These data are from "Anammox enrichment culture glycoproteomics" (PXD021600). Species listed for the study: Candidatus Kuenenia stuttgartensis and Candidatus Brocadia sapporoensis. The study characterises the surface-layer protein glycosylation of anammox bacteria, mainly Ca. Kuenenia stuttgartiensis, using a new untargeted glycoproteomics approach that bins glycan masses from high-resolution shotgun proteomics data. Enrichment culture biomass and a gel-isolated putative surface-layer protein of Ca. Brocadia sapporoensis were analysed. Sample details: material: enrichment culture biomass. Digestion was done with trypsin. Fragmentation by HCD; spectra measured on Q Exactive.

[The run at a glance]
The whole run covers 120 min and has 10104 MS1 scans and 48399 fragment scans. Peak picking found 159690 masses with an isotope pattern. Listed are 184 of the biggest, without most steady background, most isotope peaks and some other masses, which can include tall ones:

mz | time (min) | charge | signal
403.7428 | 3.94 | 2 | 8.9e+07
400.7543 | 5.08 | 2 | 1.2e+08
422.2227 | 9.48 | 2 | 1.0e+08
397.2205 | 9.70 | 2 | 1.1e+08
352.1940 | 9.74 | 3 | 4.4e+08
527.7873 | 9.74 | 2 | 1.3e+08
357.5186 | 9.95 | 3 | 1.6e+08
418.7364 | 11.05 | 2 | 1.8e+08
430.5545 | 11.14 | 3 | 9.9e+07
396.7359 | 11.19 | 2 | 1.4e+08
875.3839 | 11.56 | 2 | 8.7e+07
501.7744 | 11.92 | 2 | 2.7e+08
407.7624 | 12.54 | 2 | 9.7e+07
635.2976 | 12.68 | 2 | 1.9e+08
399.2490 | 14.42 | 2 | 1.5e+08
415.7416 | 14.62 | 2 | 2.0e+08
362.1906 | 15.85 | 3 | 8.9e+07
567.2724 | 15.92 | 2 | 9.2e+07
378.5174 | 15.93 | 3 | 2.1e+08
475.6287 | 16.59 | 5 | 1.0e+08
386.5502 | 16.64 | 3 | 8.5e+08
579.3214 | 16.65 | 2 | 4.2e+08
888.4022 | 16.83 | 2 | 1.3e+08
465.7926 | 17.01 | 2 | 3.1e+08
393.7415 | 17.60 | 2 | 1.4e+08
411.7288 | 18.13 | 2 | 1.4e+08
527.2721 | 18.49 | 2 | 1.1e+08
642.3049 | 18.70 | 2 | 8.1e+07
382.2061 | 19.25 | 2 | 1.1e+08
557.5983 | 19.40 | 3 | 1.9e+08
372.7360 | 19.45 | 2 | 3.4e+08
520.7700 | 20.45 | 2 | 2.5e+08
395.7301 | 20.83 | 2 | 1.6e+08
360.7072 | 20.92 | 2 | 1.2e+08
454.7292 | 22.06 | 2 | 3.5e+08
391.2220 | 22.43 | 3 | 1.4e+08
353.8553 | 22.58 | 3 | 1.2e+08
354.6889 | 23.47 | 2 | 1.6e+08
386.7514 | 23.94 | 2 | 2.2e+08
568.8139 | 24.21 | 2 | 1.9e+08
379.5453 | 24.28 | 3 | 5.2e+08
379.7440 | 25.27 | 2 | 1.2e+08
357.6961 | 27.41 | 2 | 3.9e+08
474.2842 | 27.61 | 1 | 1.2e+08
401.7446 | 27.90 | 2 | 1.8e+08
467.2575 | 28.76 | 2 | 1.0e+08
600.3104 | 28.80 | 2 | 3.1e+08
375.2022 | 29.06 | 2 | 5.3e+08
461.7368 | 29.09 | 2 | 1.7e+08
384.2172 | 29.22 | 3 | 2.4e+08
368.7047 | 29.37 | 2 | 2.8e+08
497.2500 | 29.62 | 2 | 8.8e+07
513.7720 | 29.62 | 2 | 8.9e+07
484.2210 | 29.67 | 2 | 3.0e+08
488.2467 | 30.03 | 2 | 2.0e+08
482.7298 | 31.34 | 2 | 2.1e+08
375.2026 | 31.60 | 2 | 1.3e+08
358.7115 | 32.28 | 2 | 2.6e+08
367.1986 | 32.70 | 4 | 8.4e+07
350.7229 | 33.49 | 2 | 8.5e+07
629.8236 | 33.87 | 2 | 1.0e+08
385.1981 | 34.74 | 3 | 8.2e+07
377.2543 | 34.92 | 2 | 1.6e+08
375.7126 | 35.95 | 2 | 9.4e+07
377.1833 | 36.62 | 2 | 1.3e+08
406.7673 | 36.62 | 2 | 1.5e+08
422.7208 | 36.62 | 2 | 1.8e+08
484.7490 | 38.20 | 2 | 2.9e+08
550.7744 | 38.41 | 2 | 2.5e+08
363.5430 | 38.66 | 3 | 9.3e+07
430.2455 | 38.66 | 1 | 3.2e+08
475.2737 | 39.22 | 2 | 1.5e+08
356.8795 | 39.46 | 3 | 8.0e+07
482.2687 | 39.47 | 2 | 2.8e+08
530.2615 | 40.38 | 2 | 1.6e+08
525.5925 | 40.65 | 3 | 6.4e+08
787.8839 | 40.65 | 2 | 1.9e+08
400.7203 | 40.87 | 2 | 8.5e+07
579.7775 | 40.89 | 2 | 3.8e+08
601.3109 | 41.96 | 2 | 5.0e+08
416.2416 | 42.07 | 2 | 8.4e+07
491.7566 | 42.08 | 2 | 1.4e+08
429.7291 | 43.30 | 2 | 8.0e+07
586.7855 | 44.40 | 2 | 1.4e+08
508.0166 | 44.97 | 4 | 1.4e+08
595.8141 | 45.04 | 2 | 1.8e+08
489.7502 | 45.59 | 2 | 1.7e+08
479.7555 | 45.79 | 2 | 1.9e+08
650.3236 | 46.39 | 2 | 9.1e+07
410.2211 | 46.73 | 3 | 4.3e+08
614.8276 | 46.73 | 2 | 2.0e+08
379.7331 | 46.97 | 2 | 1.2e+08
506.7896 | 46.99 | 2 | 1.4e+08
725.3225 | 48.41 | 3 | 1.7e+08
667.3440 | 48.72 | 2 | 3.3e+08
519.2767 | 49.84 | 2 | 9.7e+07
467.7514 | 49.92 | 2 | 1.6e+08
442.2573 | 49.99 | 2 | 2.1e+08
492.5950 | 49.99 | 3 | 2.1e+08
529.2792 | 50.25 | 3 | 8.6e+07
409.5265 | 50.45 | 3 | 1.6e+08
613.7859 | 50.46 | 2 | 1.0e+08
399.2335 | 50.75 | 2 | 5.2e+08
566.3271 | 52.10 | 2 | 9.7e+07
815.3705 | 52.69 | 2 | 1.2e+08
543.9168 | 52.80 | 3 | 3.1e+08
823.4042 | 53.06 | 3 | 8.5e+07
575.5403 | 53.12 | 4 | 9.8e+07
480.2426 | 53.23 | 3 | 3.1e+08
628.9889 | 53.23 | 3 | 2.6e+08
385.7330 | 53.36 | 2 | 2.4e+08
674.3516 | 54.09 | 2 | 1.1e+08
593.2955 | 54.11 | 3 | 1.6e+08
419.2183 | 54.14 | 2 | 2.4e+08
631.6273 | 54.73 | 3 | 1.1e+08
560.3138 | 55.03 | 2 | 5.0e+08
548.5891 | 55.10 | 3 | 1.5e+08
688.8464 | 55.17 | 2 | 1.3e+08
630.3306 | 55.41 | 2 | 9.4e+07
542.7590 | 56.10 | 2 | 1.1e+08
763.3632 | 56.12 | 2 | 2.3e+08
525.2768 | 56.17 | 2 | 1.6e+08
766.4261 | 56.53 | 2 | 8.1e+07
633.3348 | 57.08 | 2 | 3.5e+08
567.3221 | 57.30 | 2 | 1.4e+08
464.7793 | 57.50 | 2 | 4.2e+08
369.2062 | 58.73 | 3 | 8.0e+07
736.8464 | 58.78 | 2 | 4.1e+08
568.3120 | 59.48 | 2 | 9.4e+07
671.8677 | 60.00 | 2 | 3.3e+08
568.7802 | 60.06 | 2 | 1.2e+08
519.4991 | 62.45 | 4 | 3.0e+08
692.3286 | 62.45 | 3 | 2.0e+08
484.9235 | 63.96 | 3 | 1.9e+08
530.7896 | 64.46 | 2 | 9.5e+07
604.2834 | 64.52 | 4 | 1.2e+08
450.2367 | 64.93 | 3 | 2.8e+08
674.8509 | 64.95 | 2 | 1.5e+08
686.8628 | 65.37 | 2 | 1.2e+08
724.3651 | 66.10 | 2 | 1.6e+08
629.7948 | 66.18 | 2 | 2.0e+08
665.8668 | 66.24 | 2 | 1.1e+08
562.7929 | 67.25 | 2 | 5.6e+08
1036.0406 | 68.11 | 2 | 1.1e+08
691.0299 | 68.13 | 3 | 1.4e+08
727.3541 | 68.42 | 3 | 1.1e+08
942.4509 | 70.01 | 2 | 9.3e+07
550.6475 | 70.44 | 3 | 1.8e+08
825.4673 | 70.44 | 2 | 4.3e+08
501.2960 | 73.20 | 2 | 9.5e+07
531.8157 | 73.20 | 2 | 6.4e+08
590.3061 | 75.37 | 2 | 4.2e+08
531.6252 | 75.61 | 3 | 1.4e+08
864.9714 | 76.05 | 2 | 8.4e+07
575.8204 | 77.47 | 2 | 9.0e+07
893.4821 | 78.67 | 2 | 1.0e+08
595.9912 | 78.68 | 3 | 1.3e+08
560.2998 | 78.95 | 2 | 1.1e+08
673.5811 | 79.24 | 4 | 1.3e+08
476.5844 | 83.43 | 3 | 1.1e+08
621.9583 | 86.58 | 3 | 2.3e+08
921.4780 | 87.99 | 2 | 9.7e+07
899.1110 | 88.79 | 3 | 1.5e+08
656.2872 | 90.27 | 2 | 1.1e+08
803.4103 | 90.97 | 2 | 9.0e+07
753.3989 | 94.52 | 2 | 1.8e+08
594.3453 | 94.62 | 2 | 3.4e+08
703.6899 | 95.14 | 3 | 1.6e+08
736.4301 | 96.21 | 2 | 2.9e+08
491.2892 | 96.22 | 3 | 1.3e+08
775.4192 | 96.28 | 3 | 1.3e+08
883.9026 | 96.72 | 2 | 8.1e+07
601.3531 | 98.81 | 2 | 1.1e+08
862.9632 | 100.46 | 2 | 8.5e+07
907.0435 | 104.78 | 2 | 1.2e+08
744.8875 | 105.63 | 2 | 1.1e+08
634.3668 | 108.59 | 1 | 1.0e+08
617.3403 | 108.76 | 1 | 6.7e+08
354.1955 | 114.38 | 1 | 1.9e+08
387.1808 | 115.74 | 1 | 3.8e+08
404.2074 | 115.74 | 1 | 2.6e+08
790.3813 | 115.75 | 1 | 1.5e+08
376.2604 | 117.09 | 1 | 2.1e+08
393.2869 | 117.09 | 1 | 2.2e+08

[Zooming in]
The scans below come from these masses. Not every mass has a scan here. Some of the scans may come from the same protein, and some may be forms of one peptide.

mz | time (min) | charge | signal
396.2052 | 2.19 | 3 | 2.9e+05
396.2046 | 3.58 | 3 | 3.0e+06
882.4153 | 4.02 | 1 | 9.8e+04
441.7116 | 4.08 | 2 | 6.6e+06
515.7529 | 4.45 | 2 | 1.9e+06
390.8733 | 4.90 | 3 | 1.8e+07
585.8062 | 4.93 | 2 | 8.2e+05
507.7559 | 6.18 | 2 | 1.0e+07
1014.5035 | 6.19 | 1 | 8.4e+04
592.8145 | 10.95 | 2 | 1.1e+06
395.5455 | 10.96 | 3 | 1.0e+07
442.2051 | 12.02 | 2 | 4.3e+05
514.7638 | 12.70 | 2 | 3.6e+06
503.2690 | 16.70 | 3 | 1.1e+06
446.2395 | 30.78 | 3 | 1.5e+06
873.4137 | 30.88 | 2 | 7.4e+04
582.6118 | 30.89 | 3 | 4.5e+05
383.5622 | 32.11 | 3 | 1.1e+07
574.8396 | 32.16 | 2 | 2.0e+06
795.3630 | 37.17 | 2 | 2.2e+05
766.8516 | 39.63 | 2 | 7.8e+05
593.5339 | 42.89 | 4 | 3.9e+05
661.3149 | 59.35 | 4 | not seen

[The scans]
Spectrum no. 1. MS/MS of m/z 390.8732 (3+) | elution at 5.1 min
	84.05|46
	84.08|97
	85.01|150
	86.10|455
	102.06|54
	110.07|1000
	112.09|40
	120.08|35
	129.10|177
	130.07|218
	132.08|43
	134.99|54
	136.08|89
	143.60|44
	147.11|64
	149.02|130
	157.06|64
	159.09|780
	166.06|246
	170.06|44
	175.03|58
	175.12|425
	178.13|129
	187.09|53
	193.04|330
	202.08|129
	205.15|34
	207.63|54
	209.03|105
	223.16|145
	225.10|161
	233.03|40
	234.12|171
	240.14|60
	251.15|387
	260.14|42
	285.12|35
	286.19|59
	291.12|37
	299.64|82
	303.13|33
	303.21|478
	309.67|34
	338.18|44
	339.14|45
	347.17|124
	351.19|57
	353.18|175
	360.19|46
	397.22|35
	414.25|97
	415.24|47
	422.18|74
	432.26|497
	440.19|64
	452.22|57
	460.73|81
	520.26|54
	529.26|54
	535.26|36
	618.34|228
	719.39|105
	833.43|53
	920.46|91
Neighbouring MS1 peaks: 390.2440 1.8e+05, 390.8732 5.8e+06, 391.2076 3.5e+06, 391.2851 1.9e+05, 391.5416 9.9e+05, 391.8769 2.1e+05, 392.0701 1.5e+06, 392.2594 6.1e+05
Assignment: LHSNTWEKR
Confidence in the match: 0.99
Annotation: 84.05 immonium E-H2O, 84.08 immonium K-NH3, 86.10 immonium L/I, 102.06 immonium E, 110.07 immonium H, 112.09 immonium R-NH3, 143.60 y2-NH3++, 159.09 immonium W, 175.12 y1, 202.08 SN internal, 207.63 y3-H2O++, 223.16 a2, 225.10 HS internal, 251.15 b2, 285.12 SNT-H2O internal, 286.19 y2-NH3, 303.13 SNT internal, 303.21 y2, 309.67 y4++, 338.18 b3, 339.14 HSN internal, 351.19 y5-H2O++, 353.18 y8+++, 360.19 y5++, 414.25 y3-H2O, 415.24 y3-NH3, 432.26 y3, 440.19 HSNT internal, 452.22 b4, 460.73 y7++, 520.26 y8-H2O++, 529.26 y8++, 535.26 b5-H2O, 618.34 y4, 719.39 y5, 833.43 y6, 920.46 y7

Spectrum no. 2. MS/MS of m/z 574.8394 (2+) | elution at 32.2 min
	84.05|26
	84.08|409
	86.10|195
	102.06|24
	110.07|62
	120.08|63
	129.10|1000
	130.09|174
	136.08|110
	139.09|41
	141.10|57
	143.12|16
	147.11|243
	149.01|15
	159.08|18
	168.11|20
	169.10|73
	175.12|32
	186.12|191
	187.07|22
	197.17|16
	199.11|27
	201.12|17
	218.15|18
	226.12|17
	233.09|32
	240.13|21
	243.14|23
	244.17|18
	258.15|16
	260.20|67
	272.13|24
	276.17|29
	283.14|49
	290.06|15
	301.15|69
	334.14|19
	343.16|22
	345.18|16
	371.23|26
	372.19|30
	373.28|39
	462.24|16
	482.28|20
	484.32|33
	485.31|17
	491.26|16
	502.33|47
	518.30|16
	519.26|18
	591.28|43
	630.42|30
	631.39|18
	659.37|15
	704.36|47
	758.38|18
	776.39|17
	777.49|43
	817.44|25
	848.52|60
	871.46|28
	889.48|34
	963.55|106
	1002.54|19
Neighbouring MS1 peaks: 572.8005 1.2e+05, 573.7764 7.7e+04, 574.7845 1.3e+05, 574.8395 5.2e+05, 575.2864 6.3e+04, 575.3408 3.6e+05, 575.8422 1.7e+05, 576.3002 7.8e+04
Assignment: GKDAFKELLK
Confidence in the match: 0.99
Annotation: 84.05 immonium E-H2O, 84.08 immonium K-NH3, 86.10 immonium L/I, 102.06 immonium E, 120.08 immonium F, 129.10 y1-H2O, 130.09 y1-NH3, 147.11 y1, 159.08 DA-CO internal, 168.11 b2-H2O, 169.10 b2-NH3, 186.12 b2, 187.07 DA internal, 240.13 KE-H2O internal, 243.14 EL internal, 258.15 KE internal, 260.20 y2, 276.17 FK internal, 283.14 b3-H2O, 301.15 b3, 334.14 DAF internal, 371.23 KEL internal, 372.19 b4, 373.28 y3, 462.24 KDAF internal, 482.28 y8++, 484.32 y4-H2O, 491.26 a5, 502.33 y4, 518.30 FKEL internal, 519.26 b5, 630.42 y5, 758.38 b7-H2O, 776.39 b7, 777.49 y6, 848.52 y7, 871.46 b8-H2O, 889.48 b8, 963.55 y8

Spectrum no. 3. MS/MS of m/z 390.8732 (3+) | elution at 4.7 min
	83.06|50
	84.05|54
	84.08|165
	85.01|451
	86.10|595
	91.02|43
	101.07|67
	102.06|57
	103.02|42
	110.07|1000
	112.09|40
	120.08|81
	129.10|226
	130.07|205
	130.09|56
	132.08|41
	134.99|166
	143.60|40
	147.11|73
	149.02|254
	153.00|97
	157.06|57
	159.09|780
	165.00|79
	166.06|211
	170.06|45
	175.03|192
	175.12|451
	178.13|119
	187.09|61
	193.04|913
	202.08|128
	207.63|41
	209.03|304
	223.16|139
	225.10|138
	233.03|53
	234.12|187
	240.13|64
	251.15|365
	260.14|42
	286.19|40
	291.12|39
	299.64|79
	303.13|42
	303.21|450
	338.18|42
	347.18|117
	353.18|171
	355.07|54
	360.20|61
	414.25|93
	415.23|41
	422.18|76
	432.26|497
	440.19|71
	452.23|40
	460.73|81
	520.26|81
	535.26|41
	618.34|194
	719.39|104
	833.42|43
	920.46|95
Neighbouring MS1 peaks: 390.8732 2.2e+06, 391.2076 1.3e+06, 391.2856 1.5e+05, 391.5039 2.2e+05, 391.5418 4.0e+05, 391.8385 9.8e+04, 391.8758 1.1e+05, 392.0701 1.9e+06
Same precursor as scan 1 and at about the same time. Recurring here: scan 1's y3, y4, y5, y5++, y6, y7, y7++ and y8+++.
Assignment: LHSNTWEKR
Confidence in the match: 0.99
Annotation: 84.05 immonium E-H2O, 84.08 immonium K-NH3, 86.10 immonium L/I, 102.06 immonium E, 110.07 immonium H, 112.09 immonium R-NH3, 143.60 y2-NH3++, 159.09 immonium W, 175.12 y1, 202.08 SN internal, 207.63 y3-H2O++, 223.16 a2, 225.10 HS internal, 251.15 b2, 286.19 y2-NH3, 303.13 SNT internal, 303.21 y2, 338.18 b3, 353.18 y8+++, 360.20 y5++, 414.25 y3-H2O, 415.23 y3-NH3, 432.26 y3, 440.19 HSNT internal, 452.23 b4, 460.73 y7++, 520.26 y8-H2O++, 535.26 b5-H2O, 618.34 y4, 719.39 y5, 833.42 y6, 920.46 y7

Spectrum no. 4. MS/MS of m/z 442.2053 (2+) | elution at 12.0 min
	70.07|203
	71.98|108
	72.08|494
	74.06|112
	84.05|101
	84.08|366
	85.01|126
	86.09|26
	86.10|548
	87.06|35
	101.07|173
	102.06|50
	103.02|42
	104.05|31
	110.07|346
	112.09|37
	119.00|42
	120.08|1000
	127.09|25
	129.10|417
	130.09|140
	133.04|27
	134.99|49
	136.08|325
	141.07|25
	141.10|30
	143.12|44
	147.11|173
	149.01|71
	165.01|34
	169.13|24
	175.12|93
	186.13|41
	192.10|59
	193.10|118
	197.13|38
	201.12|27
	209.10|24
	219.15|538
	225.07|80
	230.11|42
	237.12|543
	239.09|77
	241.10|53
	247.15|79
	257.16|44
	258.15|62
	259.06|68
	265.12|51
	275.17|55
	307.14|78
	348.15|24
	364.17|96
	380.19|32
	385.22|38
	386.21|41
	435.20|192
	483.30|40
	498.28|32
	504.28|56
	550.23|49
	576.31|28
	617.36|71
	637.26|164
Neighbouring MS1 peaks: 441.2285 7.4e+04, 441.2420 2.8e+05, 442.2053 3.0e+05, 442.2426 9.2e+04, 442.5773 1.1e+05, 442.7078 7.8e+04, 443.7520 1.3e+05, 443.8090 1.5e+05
Assignment: FVSN(+0.98)AGC(+57.02)K
Confidence in the match: 0.95
Annotation: 72.08 immonium V, 84.08 immonium K-NH3, 120.08 immonium F, 129.10 y1-H2O, 130.09 y1-NH3, 133.04 immonium C(cam), 147.11 y1, 219.15 a2, 247.15 b2, 307.14 y2, 364.17 y3, 435.20 y4, 550.23 y5, 637.26 y6

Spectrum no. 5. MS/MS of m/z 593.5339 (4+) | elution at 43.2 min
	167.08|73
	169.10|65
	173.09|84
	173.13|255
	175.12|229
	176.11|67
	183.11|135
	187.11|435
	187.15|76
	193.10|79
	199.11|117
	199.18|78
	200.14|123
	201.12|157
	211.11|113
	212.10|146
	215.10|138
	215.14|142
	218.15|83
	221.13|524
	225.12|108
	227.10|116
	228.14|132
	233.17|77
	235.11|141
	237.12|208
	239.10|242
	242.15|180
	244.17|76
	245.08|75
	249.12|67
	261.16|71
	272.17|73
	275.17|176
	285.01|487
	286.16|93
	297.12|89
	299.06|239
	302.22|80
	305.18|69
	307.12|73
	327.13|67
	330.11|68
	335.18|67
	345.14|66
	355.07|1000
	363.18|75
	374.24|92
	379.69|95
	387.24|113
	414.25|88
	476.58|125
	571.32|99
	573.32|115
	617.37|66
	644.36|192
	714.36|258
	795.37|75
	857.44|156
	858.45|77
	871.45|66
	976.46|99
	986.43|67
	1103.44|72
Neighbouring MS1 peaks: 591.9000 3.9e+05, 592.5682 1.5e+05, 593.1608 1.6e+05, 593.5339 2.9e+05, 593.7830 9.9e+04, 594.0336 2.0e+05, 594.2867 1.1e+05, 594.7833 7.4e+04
Assignment: LQGTADEDNPECLKCHATAVGAK
Confidence in the match: 0.90
Annotation: 200.14 y2-H2O, 201.12 y2-NH3, 218.15 y2, 225.12 b2-NH3, 242.15 b2, 275.17 y3, 374.24 y4, 476.58 y14+++, 617.37 y7, 714.36 y14++, 857.44 y9

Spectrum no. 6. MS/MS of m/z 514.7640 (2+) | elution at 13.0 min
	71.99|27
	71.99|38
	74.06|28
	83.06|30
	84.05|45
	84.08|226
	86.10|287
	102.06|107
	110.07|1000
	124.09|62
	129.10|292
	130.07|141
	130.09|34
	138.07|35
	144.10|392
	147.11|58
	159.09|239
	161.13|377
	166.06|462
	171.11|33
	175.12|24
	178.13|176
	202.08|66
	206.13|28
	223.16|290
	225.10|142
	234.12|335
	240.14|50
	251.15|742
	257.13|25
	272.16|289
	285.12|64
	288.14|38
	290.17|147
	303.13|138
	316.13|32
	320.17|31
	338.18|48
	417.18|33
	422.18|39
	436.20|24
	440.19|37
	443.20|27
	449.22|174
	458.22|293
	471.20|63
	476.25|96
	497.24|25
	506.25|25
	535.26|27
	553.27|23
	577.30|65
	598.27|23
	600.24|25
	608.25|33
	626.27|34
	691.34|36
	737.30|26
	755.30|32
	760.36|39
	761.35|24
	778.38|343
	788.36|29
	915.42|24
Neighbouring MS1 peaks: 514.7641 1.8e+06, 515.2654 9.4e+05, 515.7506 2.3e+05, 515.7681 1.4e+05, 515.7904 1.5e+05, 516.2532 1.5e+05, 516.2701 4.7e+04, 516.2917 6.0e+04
Compared with scan 1, the neutral mass is about 142.08 Da lighter. Shared peaks include scan 1's b2 and b3. Moved by the same mass: scan 1's y3 to 290.17 (y2 here), y4 to 476.25 (y3 here), y5 to 577.30 (y4 here), y6 to 691.34 (y5 here), y7 to 778.38 (y6 here).
Assignment: LHSNTWE(+14.02)K
Confidence in the match: 0.90
Annotation: 74.06 immonium T, 84.08 immonium K-NH3, 86.10 immonium L/I, 110.07 immonium H, 129.10 y1-H2O, 130.09 y1-NH3, 147.11 y1, 159.09 immonium W, 202.08 SN internal, 223.16 a2, 225.10 HS internal, 251.15 b2, 272.16 y2-H2O, 285.12 SNT-H2O internal, 288.14 TW internal, 290.17 y2, 303.13 SNT internal, 320.17 b3-H2O, 338.18 b3, 449.22 y7-H2O++, 458.22 y7++, 476.25 y3, 506.25 precursor-NH3++, 535.26 b5-H2O, 553.27 b5, 577.30 y4, 691.34 y5, 760.36 y6-H2O, 761.35 y6-NH3, 778.38 y6

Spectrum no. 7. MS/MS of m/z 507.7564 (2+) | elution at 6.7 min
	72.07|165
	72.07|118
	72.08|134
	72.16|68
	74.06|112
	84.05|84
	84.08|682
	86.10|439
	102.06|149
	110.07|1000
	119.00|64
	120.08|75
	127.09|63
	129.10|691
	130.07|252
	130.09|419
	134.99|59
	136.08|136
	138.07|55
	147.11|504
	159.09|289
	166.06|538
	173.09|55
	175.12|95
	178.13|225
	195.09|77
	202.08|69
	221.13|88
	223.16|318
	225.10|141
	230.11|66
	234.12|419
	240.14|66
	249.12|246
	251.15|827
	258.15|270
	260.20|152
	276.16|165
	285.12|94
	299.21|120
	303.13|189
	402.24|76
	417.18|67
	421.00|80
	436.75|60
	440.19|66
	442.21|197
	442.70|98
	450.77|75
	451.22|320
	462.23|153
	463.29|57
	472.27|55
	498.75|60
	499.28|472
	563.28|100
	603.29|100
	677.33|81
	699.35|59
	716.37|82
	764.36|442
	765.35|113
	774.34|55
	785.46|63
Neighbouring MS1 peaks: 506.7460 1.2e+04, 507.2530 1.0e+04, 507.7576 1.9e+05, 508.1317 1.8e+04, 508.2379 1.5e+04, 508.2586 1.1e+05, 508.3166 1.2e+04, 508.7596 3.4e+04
Compared with scan 6, this peptide measures about 14.02 Da lighter. The peaks in common include that scan's b2 and y1. Moved by the same mass: scan 6's y2 to 276.16, y3 to 462.23, y4 to 563.28, y5 to 677.33, y6 to 764.36.
Assignment: LHSNTWEK
Confidence in the match: 0.99
Annotation: 74.06 immonium T, 84.05 immonium E-H2O, 84.08 immonium K-NH3, 86.10 immonium L/I, 102.06 immonium E, 110.07 immonium H, 129.10 y1-H2O, 130.09 y1-NH3, 147.11 y1, 159.09 immonium W, 202.08 SN internal, 223.16 a2, 225.10 HS internal, 251.15 b2, 258.15 y2-H2O, 276.16 y2, 285.12 SNT-H2O internal, 303.13 SNT internal, 417.18 TWE internal, 440.19 HSNT internal, 442.21 y7-H2O++, 442.70 y7-NH3++, 451.22 y7++, 462.23 y3, 498.75 precursor-H2O++, 563.28 y4, 677.33 y5, 764.36 y6

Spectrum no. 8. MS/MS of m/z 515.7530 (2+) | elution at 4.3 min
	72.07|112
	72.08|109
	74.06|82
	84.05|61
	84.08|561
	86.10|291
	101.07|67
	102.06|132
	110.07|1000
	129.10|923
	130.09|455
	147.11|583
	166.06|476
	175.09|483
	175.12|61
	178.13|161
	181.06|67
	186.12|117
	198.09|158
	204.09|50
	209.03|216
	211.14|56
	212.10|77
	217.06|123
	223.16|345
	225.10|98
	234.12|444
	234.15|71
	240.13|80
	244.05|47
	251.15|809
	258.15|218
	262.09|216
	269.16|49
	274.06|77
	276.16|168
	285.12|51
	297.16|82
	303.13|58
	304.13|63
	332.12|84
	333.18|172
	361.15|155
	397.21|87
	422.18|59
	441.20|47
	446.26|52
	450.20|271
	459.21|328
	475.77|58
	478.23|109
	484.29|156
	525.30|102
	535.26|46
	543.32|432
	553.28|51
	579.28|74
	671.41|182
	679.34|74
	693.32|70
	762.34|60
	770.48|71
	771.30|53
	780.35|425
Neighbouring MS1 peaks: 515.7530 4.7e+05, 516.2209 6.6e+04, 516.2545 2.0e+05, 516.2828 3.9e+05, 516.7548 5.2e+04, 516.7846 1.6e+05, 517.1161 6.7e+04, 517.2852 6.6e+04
Relative to scan 7, this peptide measures about 15.99 Da heavier. The peaks in common include that scan's b2, y1 and y2. Shifted by that mass, divided by the ion's charge: that scan's y3 to 478.23, y4 to 579.28, y5 to 693.32, y6 to 780.35, y7++ to 459.21.
Assignment: LHSNTW(+15.99)EK
Confidence in the match: 0.90
Annotation: 74.06 immonium T, 84.05 immonium E-H2O, 84.08 immonium K-NH3, 86.10 immonium L/I, 102.06 immonium E, 110.07 immonium H, 129.10 y1-H2O, 130.09 y1-NH3, 147.11 y1, 223.16 a2, 225.10 HS internal, 251.15 b2, 258.15 y2-H2O, 276.16 y2, 285.12 SNT-H2O internal, 303.13 SNT internal, 304.13 TW(+15.99) internal, 332.12 W(+15.99)E internal, 450.20 y7-H2O++, 459.21 y7++, 478.23 y3, 535.26 b5-H2O, 553.28 b5, 579.28 y4, 693.32 y5, 762.34 y6-H2O, 780.35 y6

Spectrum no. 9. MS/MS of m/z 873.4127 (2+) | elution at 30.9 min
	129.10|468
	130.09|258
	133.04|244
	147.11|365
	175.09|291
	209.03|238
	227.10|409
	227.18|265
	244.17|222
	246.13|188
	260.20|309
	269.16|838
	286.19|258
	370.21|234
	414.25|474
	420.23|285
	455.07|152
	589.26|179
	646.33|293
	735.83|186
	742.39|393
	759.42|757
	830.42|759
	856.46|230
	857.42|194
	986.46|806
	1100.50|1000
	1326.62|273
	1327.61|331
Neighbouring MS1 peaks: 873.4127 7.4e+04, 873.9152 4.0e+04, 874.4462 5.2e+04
Assignment: RLQGTADEDNPEC(+57.02)LK
Confidence in the match: 0.90
Annotation: 129.10 y1-H2O, 130.09 y1-NH3, 133.04 immonium C(cam), 147.11 y1, 260.20 y2, 420.23 y3, 646.33 y5, 742.39 b7, 986.46 b9, 1100.50 b10

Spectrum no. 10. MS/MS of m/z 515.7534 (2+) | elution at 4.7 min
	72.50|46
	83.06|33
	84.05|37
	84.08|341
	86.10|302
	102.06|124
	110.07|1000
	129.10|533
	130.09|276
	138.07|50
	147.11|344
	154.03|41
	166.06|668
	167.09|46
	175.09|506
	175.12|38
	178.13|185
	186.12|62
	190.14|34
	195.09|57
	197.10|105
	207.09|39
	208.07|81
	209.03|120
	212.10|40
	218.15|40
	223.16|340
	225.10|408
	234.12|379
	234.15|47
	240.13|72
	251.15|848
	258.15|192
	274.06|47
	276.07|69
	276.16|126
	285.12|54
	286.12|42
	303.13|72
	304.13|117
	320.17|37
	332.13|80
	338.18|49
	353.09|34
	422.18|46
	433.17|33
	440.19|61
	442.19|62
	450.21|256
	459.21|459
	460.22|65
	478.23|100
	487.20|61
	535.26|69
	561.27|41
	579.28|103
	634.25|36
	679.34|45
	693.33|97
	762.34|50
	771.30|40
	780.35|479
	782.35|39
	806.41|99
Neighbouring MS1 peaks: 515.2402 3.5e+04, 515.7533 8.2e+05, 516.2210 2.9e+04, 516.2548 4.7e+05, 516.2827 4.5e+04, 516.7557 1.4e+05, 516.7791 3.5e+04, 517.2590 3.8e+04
Same precursor as scan 8 and at about the same time. The peaks in common include that scan's b2, y1, y2, y3, y4, y5, y6 and y7++.
Assignment: LHSNTW(+15.99)EK
Confidence in the match: 0.90
Annotation: 84.05 immonium E-H2O, 84.08 immonium K-NH3, 86.10 immonium L/I, 102.06 immonium E, 110.07 immonium H, 129.10 y1-H2O, 130.09 y1-NH3, 147.11 y1, 197.10 HS-CO internal, 207.09 HS-H2O internal, 223.16 a2, 225.10 HS internal, 251.15 b2, 258.15 y2-H2O, 276.16 y2, 285.12 SNT-H2O internal, 286.12 TW(+15.99)-H2O internal, 303.13 SNT internal, 304.13 TW(+15.99) internal, 320.17 b3-H2O, 332.13 W(+15.99)E internal, 338.18 b3, 433.17 TW(+15.99)E internal, 440.19 HSNT internal, 450.21 y7-H2O++, 459.21 y7++, 460.22 y3-H2O, 478.23 y3, 535.26 b5-H2O, 561.27 y4-H2O, 579.28 y4, 693.33 y5, 762.34 y6-H2O, 780.35 y6

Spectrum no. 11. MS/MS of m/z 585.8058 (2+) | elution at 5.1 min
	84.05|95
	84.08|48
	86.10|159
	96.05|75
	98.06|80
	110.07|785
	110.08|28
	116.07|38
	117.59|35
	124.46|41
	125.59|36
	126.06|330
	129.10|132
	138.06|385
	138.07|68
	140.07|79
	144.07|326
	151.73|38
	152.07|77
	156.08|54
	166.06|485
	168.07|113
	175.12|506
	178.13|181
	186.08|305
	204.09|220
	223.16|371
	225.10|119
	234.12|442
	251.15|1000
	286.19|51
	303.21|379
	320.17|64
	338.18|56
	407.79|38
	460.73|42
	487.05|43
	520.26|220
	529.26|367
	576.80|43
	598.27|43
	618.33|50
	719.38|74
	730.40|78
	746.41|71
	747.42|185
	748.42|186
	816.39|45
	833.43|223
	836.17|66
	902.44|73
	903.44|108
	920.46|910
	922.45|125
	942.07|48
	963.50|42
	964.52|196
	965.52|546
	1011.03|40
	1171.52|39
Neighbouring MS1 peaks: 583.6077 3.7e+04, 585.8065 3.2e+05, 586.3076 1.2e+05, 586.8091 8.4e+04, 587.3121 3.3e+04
Same neutral mass as scan 1, at another charge and at about the same time. The peaks in common include that scan's b3, y1, y2, y4, y6, y7, y7++ and y8++.
Assignment: LHSNTWEKR
Confidence in the match: 0.99
Annotation: 84.05 immonium E-H2O, 84.08 immonium K-NH3, 86.10 immonium L/I, 110.07 immonium H, 175.12 y1, 223.16 a2, 225.10 HS internal, 251.15 b2, 286.19 y2-NH3, 303.21 y2, 320.17 b3-H2O, 338.18 b3, 460.73 y7++, 520.26 y8-H2O++, 529.26 y8++, 576.80 precursor-H2O++, 618.33 y4, 816.39 y6-NH3, 833.43 y6, 902.44 y7-H2O, 903.44 y7-NH3, 920.46 y7

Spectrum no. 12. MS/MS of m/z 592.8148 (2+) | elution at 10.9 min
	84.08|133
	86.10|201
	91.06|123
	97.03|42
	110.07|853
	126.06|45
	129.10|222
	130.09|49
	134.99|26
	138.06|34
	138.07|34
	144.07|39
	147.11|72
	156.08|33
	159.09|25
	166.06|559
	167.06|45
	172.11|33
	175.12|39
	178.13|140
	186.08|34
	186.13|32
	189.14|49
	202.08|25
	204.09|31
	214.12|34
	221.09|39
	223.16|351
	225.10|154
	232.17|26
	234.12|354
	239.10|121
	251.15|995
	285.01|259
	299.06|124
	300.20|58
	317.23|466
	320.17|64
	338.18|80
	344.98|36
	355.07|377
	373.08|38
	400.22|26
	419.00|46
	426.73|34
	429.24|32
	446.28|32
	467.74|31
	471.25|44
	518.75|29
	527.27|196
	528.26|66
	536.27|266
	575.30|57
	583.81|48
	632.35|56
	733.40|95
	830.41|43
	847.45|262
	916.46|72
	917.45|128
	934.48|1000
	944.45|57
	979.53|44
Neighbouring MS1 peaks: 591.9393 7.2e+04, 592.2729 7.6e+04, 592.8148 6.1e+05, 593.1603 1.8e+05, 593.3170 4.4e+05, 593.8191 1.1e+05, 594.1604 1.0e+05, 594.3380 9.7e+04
Compared with scan 1, this peptide measures about 14.02 Da heavier. Recurring here: that scan's b2 and b3. Moved by the same mass: that scan's y1 to 189.14, y2 to 317.23, y3 to 446.28, y4 to 632.35, y5 to 733.40.
Assignment: LHSNTWEKR(+14.02)
Confidence in the match: 0.85
Annotation: 84.08 immonium K-NH3, 86.10 immonium L/I, 110.07 immonium H, 159.09 immonium W, 172.11 y1-NH3, 189.14 y1, 202.08 SN internal, 223.16 a2, 225.10 HS internal, 251.15 b2, 300.20 y2-NH3, 317.23 y2, 320.17 b3-H2O, 338.18 b3, 429.24 y3-NH3, 446.28 y3, 467.74 y7++, 527.27 y8-H2O++, 536.27 y8++, 583.81 precursor-H2O++, 632.35 y4, 733.40 y5, 830.41 y6-NH3, 847.45 y6, 916.46 y7-H2O, 917.45 y7-NH3, 934.48 y7

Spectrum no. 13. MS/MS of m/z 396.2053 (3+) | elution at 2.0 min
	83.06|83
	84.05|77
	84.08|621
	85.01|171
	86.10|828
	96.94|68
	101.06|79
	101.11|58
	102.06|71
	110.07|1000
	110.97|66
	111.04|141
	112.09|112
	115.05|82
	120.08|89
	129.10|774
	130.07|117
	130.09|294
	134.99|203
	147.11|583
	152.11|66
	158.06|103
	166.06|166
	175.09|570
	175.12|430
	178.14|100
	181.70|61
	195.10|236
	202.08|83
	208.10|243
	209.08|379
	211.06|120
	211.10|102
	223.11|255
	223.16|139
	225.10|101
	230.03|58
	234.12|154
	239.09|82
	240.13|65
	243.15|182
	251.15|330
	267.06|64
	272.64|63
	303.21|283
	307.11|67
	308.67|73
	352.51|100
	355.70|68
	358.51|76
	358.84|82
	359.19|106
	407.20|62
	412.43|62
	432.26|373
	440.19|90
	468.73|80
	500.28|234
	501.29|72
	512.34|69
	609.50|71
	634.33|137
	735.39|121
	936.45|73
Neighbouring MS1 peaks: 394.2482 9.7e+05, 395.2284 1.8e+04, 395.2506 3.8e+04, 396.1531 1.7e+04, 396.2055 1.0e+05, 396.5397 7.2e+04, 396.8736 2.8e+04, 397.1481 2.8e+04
Relative to scan 1, this peptide measures about 16.00 Da heavier. The peaks in common include that scan's b2, y1, y2 and y3. Shifted by that mass, divided by the ion's charge: that scan's y4 to 634.33, y5 to 735.39, y7 to 936.45, y7++ to 468.73, y8+++ to 358.51.
Assignment: LHSNTW(+15.99)EKR
Confidence in the match: 0.90
Annotation: 84.05 immonium E-H2O, 84.08 immonium K-NH3, 86.10 immonium L/I, 101.11 immonium K, 102.06 immonium E, 110.07 immonium H, 112.09 immonium R-NH3, 175.12 y1, 223.16 a2, 251.15 b2, 303.21 y2, 308.67 y4-H2O++, 358.51 y8+++, 358.84 y8+++ isotope, 359.19 y5-H2O++, 432.26 y3, 440.19 HSNT internal, 468.73 y7++, 634.33 y4, 735.39 y5, 936.45 y7

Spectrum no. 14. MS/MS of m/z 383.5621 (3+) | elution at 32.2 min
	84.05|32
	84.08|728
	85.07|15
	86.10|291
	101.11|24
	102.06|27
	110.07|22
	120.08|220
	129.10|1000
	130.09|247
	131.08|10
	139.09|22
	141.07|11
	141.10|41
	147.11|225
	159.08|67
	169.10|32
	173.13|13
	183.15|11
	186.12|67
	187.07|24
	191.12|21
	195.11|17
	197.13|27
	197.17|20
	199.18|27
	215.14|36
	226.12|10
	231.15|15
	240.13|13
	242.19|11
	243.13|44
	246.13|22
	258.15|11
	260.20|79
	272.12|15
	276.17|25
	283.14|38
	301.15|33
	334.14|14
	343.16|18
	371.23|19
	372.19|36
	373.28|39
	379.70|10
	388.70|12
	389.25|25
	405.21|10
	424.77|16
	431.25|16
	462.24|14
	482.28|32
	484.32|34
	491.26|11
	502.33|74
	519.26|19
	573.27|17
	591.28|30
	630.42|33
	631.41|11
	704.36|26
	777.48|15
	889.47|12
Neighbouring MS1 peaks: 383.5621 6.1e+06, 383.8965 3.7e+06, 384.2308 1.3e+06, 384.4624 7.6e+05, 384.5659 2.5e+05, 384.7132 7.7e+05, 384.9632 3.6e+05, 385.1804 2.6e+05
The same neutral mass as scan 2, in a different charge state and at about the same time. Recurring here: that scan's b8, y1, y2, y3, y4, y5, y6 and y8++.
Assignment: GKDAFKELLK
Confidence in the match: 0.99
Annotation: 84.05 immonium E-H2O, 84.08 immonium K-NH3, 86.10 immonium L/I, 101.11 immonium K, 102.06 immonium E, 120.08 immonium F, 129.10 y1-H2O, 130.09 y1-NH3, 147.11 y1, 169.10 b2-NH3, 186.12 b2, 242.19 y2-H2O, 260.20 y2, 283.14 b3-H2O, 301.15 b3, 334.14 DAF internal, 371.23 KEL internal, 372.19 b4, 373.28 y3, 379.70 b7-H2O++, 388.70 b7++, 389.25 y6++, 405.21 FKE internal, 424.77 y7++, 462.24 KDAF internal, 482.28 y8++, 484.32 y4-H2O, 491.26 a5, 502.33 y4, 519.26 b5, 630.42 y5, 777.48 y6, 889.47 b8

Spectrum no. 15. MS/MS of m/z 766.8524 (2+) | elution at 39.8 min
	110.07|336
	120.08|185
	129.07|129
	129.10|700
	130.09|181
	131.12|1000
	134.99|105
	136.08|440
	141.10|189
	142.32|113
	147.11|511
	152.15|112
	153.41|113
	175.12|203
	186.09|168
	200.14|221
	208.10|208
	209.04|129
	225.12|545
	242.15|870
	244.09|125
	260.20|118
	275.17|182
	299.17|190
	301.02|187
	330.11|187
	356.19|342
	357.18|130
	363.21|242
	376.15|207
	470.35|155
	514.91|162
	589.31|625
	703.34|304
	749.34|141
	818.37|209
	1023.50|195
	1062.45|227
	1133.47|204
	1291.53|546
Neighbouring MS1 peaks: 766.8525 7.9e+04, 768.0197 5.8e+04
Assignment: LQGTADEDNPECLK
Confidence in the match: 0.99
Annotation: 129.10 y1-H2O, 130.09 y1-NH3, 147.11 y1, 186.09 QG internal, 225.12 b2-NH3, 242.15 b2, 260.20 y2, 299.17 b3, 330.11 PEC internal, 363.21 y3, 589.31 y5, 703.34 y6, 818.37 y7, 1062.45 y9, 1133.47 y10

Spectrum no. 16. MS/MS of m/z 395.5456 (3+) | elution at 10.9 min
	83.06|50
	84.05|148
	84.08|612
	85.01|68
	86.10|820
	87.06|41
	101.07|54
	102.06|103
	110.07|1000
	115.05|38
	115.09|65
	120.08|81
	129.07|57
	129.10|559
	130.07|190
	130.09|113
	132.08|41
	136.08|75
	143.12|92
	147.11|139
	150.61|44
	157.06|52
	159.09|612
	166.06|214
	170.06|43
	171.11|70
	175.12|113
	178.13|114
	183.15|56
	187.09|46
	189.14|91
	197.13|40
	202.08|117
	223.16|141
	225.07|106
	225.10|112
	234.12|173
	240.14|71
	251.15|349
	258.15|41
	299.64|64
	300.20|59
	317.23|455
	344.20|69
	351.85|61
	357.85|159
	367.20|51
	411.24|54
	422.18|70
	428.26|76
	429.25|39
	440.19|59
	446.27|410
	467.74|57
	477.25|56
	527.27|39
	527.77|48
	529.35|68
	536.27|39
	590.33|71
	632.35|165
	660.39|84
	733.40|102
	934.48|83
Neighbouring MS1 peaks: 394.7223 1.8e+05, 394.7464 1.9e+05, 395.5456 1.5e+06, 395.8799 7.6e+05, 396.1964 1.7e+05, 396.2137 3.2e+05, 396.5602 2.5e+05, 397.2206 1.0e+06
Same neutral mass as scan 12, at another charge and at about the same time. A modification may sit on another residue here, which would move the fragments between the two sites. The peaks in common include scan 12's b2, y2, y3, y4, y5, y7, y7++ and y8++.
Assignment: LHSNTWEK(+14.02)R
Confidence in the match: 0.55
Other contenders: LHSNTWEKR(+14.02) (confidence 0.35)
The doubt is over which residue is modified.
Annotation for the first candidate: 84.05 immonium E-H2O, 86.10 immonium L/I, 87.06 immonium N, 102.06 immonium E, 110.07 immonium H, 150.61 y2-NH3++, 159.09 immonium W, 175.12 y1, 202.08 SN internal, 223.16 a2, 225.10 HS internal, 251.15 b2, 300.20 y2-NH3, 317.23 y2, 357.85 y8+++, 367.20 y5++, 428.26 y3-H2O, 429.25 y3-NH3, 440.19 HSNT internal, 446.27 y3, 467.74 y7++, 527.27 y8-H2O++, 527.77 y8-H2O++ isotope, 536.27 y8++, 632.35 y4, 733.40 y5, 934.48 y7

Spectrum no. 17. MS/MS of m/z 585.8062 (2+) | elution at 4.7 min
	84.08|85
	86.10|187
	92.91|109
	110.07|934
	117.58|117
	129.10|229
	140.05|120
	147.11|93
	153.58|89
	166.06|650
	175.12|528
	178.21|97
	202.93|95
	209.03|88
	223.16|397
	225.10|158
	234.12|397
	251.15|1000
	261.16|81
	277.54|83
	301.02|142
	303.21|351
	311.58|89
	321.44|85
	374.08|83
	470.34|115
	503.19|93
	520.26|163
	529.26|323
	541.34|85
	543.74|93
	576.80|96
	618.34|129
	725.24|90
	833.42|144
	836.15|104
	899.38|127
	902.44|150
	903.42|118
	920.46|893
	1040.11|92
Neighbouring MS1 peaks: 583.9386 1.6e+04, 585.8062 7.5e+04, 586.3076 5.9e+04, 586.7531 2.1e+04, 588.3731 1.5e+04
The same neutral mass as scan 1, in a different charge state and at about the same time. Recurring here: scan 1's b2, y1, y2, y4, y6, y7 and y8++.
Assignment: LHSNTWEKR
Confidence in the match: 0.99
Annotation: 84.08 immonium K-NH3, 86.10 immonium L/I, 110.07 immonium H, 175.12 y1, 223.16 a2, 225.10 HS internal, 251.15 b2, 303.21 y2, 520.26 y8-H2O++, 529.26 y8++, 576.80 precursor-H2O++, 618.34 y4, 833.42 y6, 902.44 y7-H2O, 920.46 y7

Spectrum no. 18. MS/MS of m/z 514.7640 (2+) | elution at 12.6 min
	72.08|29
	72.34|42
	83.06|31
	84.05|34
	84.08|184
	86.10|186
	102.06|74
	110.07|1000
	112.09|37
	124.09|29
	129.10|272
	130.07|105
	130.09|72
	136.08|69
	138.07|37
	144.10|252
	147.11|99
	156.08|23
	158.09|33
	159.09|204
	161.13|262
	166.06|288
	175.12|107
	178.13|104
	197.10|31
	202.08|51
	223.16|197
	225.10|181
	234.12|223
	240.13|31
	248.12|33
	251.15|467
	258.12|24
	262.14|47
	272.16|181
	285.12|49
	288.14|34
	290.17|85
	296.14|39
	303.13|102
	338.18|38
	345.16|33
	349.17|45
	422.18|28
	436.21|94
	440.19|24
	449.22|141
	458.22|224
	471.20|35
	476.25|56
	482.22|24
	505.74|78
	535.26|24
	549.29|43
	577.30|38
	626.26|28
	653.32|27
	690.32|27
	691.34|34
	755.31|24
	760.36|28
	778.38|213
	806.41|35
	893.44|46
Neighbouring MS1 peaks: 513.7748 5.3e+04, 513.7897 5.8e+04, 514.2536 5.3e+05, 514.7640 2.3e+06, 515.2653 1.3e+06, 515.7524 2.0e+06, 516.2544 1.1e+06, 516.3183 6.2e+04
The same precursor as scan 6 and at about the same time. Shared peaks include that scan's b3, y1, y2, y3, y4, y5, y6 and y7++.
Assignment: LHSNTWE(+14.02)K
Confidence in the match: 0.90
Annotation: 84.08 immonium K-NH3, 86.10 immonium L/I, 110.07 immonium H, 129.10 y1-H2O, 130.09 y1-NH3, 147.11 y1, 159.09 immonium W, 197.10 HS-CO internal, 202.08 SN internal, 223.16 a2, 225.10 HS internal, 251.15 b2, 272.16 y2-H2O, 285.12 SNT-H2O internal, 288.14 TW internal, 290.17 y2, 303.13 SNT internal, 338.18 b3, 440.19 HSNT internal, 449.22 y7-H2O++, 458.22 y7++, 476.25 y3, 535.26 b5-H2O, 577.30 y4, 691.34 y5, 760.36 y6-H2O, 778.38 y6

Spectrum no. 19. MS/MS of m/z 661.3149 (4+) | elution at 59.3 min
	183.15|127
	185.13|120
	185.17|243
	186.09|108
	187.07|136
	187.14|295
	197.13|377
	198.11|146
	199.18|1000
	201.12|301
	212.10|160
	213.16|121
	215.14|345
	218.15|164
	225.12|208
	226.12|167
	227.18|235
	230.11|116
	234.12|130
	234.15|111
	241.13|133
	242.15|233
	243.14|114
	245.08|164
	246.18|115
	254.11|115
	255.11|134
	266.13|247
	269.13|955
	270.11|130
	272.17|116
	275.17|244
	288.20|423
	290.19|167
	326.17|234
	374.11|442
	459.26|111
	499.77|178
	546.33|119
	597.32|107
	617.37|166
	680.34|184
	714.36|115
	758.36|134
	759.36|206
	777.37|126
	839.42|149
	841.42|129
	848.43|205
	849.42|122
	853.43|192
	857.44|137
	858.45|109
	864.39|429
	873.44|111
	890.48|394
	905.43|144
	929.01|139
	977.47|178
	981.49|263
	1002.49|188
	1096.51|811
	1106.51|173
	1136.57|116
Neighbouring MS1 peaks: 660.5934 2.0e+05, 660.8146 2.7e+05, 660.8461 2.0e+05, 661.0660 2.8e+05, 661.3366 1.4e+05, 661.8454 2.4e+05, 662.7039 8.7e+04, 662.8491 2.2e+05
Assignment: RLQGTADEDN(+0.98)PEC(+57.02)LKC(+57.02)HATAVGAK
Confidence in the match: 0.30
Other contenders: RLQ(+0.98)GTADEDNPEC(+57.02)LKC(+57.02)HATAVGAK (confidence 0.05)
Annotation for the first candidate: 201.12 y2-NH3, 218.15 y2, 275.17 y3, 546.33 y6, 617.37 y7

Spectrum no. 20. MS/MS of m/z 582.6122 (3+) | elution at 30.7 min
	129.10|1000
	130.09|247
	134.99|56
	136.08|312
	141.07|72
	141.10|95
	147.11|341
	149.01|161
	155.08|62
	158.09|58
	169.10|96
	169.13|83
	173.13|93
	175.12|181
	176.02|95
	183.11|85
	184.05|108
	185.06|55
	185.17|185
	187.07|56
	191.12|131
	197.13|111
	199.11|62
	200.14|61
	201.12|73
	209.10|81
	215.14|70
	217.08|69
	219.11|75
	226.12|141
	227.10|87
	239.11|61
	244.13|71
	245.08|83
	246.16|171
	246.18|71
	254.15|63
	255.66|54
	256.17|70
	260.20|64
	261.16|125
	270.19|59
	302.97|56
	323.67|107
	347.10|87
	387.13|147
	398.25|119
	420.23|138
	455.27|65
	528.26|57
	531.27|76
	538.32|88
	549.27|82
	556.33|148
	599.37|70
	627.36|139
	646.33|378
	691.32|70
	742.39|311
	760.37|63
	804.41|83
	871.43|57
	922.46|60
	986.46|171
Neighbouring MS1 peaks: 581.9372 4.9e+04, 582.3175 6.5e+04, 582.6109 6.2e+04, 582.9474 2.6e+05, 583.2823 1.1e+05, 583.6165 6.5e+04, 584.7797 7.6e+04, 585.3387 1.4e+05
Same neutral mass as scan 9, in a different charge state and at about the same time. Recurring here: that scan's b7, b9, y1, y2, y3 and y5.
Assignment: RLQGTADEDNPEC(+57.02)LK
Confidence in the match: 0.99
Annotation: 129.10 y1-H2O, 130.09 y1-NH3, 147.11 y1, 191.12 b3-NH3++, 260.20 y2, 270.19 b2, 323.67 y5++, 398.25 b3, 420.23 y3, 455.27 b4, 531.27 y4-H2O, 538.32 b5-H2O, 549.27 y4, 556.33 b5, 599.37 a6, 627.36 b6, 646.33 y5, 742.39 b7, 760.37 y6, 871.43 b8, 986.46 b9

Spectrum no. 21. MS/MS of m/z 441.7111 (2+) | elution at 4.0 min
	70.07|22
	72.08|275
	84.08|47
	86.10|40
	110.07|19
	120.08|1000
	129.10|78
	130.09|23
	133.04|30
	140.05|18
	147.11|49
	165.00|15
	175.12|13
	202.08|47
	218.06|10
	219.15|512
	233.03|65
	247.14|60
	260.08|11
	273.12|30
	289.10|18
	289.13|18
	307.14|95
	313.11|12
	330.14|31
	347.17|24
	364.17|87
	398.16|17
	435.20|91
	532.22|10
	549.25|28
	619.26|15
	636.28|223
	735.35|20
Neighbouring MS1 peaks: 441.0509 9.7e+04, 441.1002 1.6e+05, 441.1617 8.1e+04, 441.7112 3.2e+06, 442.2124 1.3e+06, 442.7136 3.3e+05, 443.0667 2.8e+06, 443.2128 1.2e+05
Relative to scan 4, this peptide measures about 0.99 Da lighter. Recurring here: that scan's b2, y1, y2, y3 and y4. Moved by the same mass: that scan's y5 to 549.25, y6 to 636.28.
Assignment: FVSNAGC(+57.02)K
Confidence in the match: 0.99
Annotation: 72.08 immonium V, 84.08 immonium K-NH3, 120.08 immonium F, 129.10 y1-H2O, 130.09 y1-NH3, 133.04 immonium C(cam), 147.11 y1, 202.08 SN internal, 218.06 GC(+57.02) internal, 219.15 a2, 247.14 b2, 273.12 SNA internal, 289.10 AGC(+57.02) internal, 289.13 y2-H2O, 307.14 y2, 330.14 SNAG internal, 364.17 y3, 435.20 y4, 532.22 y5-NH3, 549.25 y5, 619.26 y6-NH3, 636.28 y6, 735.35 y7

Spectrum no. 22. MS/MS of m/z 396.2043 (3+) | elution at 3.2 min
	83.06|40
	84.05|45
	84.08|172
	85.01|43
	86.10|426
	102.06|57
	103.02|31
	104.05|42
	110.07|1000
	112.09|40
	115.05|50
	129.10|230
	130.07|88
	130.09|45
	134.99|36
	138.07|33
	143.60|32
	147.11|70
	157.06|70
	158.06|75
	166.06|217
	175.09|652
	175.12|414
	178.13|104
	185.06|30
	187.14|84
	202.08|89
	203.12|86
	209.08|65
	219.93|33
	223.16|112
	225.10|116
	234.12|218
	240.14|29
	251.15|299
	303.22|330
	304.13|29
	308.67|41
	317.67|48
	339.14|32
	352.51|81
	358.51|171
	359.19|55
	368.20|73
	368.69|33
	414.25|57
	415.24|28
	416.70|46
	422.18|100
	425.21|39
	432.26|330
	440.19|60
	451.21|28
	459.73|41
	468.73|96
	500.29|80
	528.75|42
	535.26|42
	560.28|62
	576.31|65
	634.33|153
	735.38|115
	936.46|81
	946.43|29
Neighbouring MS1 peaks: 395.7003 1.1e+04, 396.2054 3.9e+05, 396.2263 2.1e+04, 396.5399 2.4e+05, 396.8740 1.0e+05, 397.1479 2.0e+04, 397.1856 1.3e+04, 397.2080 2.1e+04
Same precursor as scan 13. Recurring here: that scan's y1, y2, y3, y4, y5, y7, y7++ and y8+++.
Assignment: LHSNTW(+15.99)EKR
Confidence in the match: 0.90
Annotation: 84.05 immonium E-H2O, 84.08 immonium K-NH3, 86.10 immonium L/I, 102.06 immonium E, 110.07 immonium H, 112.09 immonium R-NH3, 143.60 y2-NH3++, 175.12 y1, 202.08 SN internal, 223.16 a2, 225.10 HS internal, 251.15 b2, 303.22 y2, 304.13 TW(+15.99) internal, 308.67 y4-H2O++, 317.67 y4++, 339.14 HSN internal, 358.51 y8+++, 359.19 y5-H2O++, 368.20 y5++, 414.25 y3-H2O, 416.70 y6-NH3++, 425.21 y6++, 432.26 y3, 440.19 HSNT internal, 459.73 y7-H2O++, 468.73 y7++, 528.75 y8-NH3++, 535.26 b5-H2O, 634.33 y4, 735.38 y5, 936.46 y7

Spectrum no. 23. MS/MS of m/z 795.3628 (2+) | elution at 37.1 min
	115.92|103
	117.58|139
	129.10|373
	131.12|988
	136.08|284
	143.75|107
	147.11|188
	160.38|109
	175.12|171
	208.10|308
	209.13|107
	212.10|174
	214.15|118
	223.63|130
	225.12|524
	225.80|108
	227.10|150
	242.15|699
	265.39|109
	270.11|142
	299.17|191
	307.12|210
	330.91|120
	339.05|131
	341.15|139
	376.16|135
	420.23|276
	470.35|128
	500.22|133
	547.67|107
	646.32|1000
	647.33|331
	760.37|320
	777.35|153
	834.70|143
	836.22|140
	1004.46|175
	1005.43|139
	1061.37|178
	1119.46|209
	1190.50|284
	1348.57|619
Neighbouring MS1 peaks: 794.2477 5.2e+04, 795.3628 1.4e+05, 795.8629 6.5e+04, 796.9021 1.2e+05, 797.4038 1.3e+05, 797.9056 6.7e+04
Against scan 15, the neutral mass is about 57.02 Da heavier. Shared peaks include that scan's b2, b3 and y1. Moved by the same mass: that scan's y3 to 420.23, y5 to 646.32, y6 to 760.37, y9 to 1119.46, y10 to 1190.50.
Assignment: LQGTADEDNPEC(+57.02)LK
Confidence in the match: 0.99
Annotation: 129.10 y1-H2O, 147.11 y1, 212.10 NP internal, 214.15 a2, 225.12 b2-NH3, 227.10 PE internal, 242.15 b2, 299.17 b3, 341.15 NPE internal, 420.23 y3, 500.22 PEC(+57.02)L internal, 646.32 y5, 760.37 y6, 1119.46 y9, 1190.50 y10, 1348.57 y12

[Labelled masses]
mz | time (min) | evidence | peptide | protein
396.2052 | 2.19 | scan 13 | LHSNTW(+15.99)EKR | Hypothetical (Triheme) protein (Q1Q0T9)
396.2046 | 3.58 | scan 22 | LHSNTW(+15.99)EKR | Hypothetical (Triheme) protein (Q1Q0T9)
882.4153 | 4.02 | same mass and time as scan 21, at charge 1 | FVSNAGC(+57.02)K | Hypothetical (Triheme) protein (Q1Q0T9)
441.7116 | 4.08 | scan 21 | FVSNAGC(+57.02)K | Hypothetical (Triheme) protein (Q1Q0T9)
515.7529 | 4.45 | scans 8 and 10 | LHSNTW(+15.99)EK | Hypothetical (Triheme) protein (Q1Q0T9)
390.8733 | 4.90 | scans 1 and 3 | LHSNTWEKR | Hypothetical (Triheme) protein (Q1Q0T9)
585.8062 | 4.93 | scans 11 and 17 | LHSNTWEKR | Hypothetical (Triheme) protein (Q1Q0T9)
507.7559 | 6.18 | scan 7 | LHSNTWEK | Hypothetical (Triheme) protein (Q1Q0T9)
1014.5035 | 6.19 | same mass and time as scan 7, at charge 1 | LHSNTWEK | Hypothetical (Triheme) protein (Q1Q0T9)
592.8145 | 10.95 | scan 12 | LHSNTWEKR(+14.02) | Hypothetical (Triheme) protein (Q1Q0T9)
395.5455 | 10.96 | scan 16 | LHSNTWEK(+14.02)R (site uncertain) | Hypothetical (Triheme) protein (Q1Q0T9)
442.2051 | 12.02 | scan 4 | FVSN(+0.98)AGC(+57.02)K | Hypothetical (Triheme) protein (Q1Q0T9)
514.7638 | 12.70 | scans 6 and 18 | LHSNTWE(+14.02)K | Hypothetical (Triheme) protein (Q1Q0T9)
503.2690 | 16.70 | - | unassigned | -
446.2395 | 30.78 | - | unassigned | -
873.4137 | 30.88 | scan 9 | RLQGTADEDNPEC(+57.02)LK | Hypothetical (Triheme) protein (Q1Q0T9)
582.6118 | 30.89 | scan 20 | RLQGTADEDNPEC(+57.02)LK | Hypothetical (Triheme) protein (Q1Q0T9)
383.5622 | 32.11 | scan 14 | GKDAFKELLK | Hypothetical (Triheme) protein (Q1Q0T9)
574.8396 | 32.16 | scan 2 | GKDAFKELLK | Hypothetical (Triheme) protein (Q1Q0T9)
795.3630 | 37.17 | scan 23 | LQGTADEDNPEC(+57.02)LK | Hypothetical (Triheme) protein (Q1Q0T9)
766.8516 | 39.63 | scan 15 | LQGTADEDNPECLK | Hypothetical (Triheme) protein (Q1Q0T9)
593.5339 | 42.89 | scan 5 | LQGTADEDNPECLKCHATAVGAK | Hypothetical (Triheme) protein (Q1Q0T9)
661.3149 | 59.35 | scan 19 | RLQGTADEDN(+0.98)PEC(+57.02)LKC(+57.02)HATAVGAK (only a guess) | Hypothetical (Triheme) protein (Q1Q0T9), if the peptide is right

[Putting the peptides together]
- Scans 1, 2, 3, 4, 5, 6, 7, 8, 9, 10, 11, 12, 13, 14, 15, 16, 17, 18, 20, 21, 22 and 23: 7 peptides of Hypothetical (Triheme) protein (KsCSTR_28140, Q1Q0T9, Kuenenia stuttgartiensis). These scans cover residues 34-41, 58-89 and 126-135 of its 236 residues. Scan 19 may belong here too.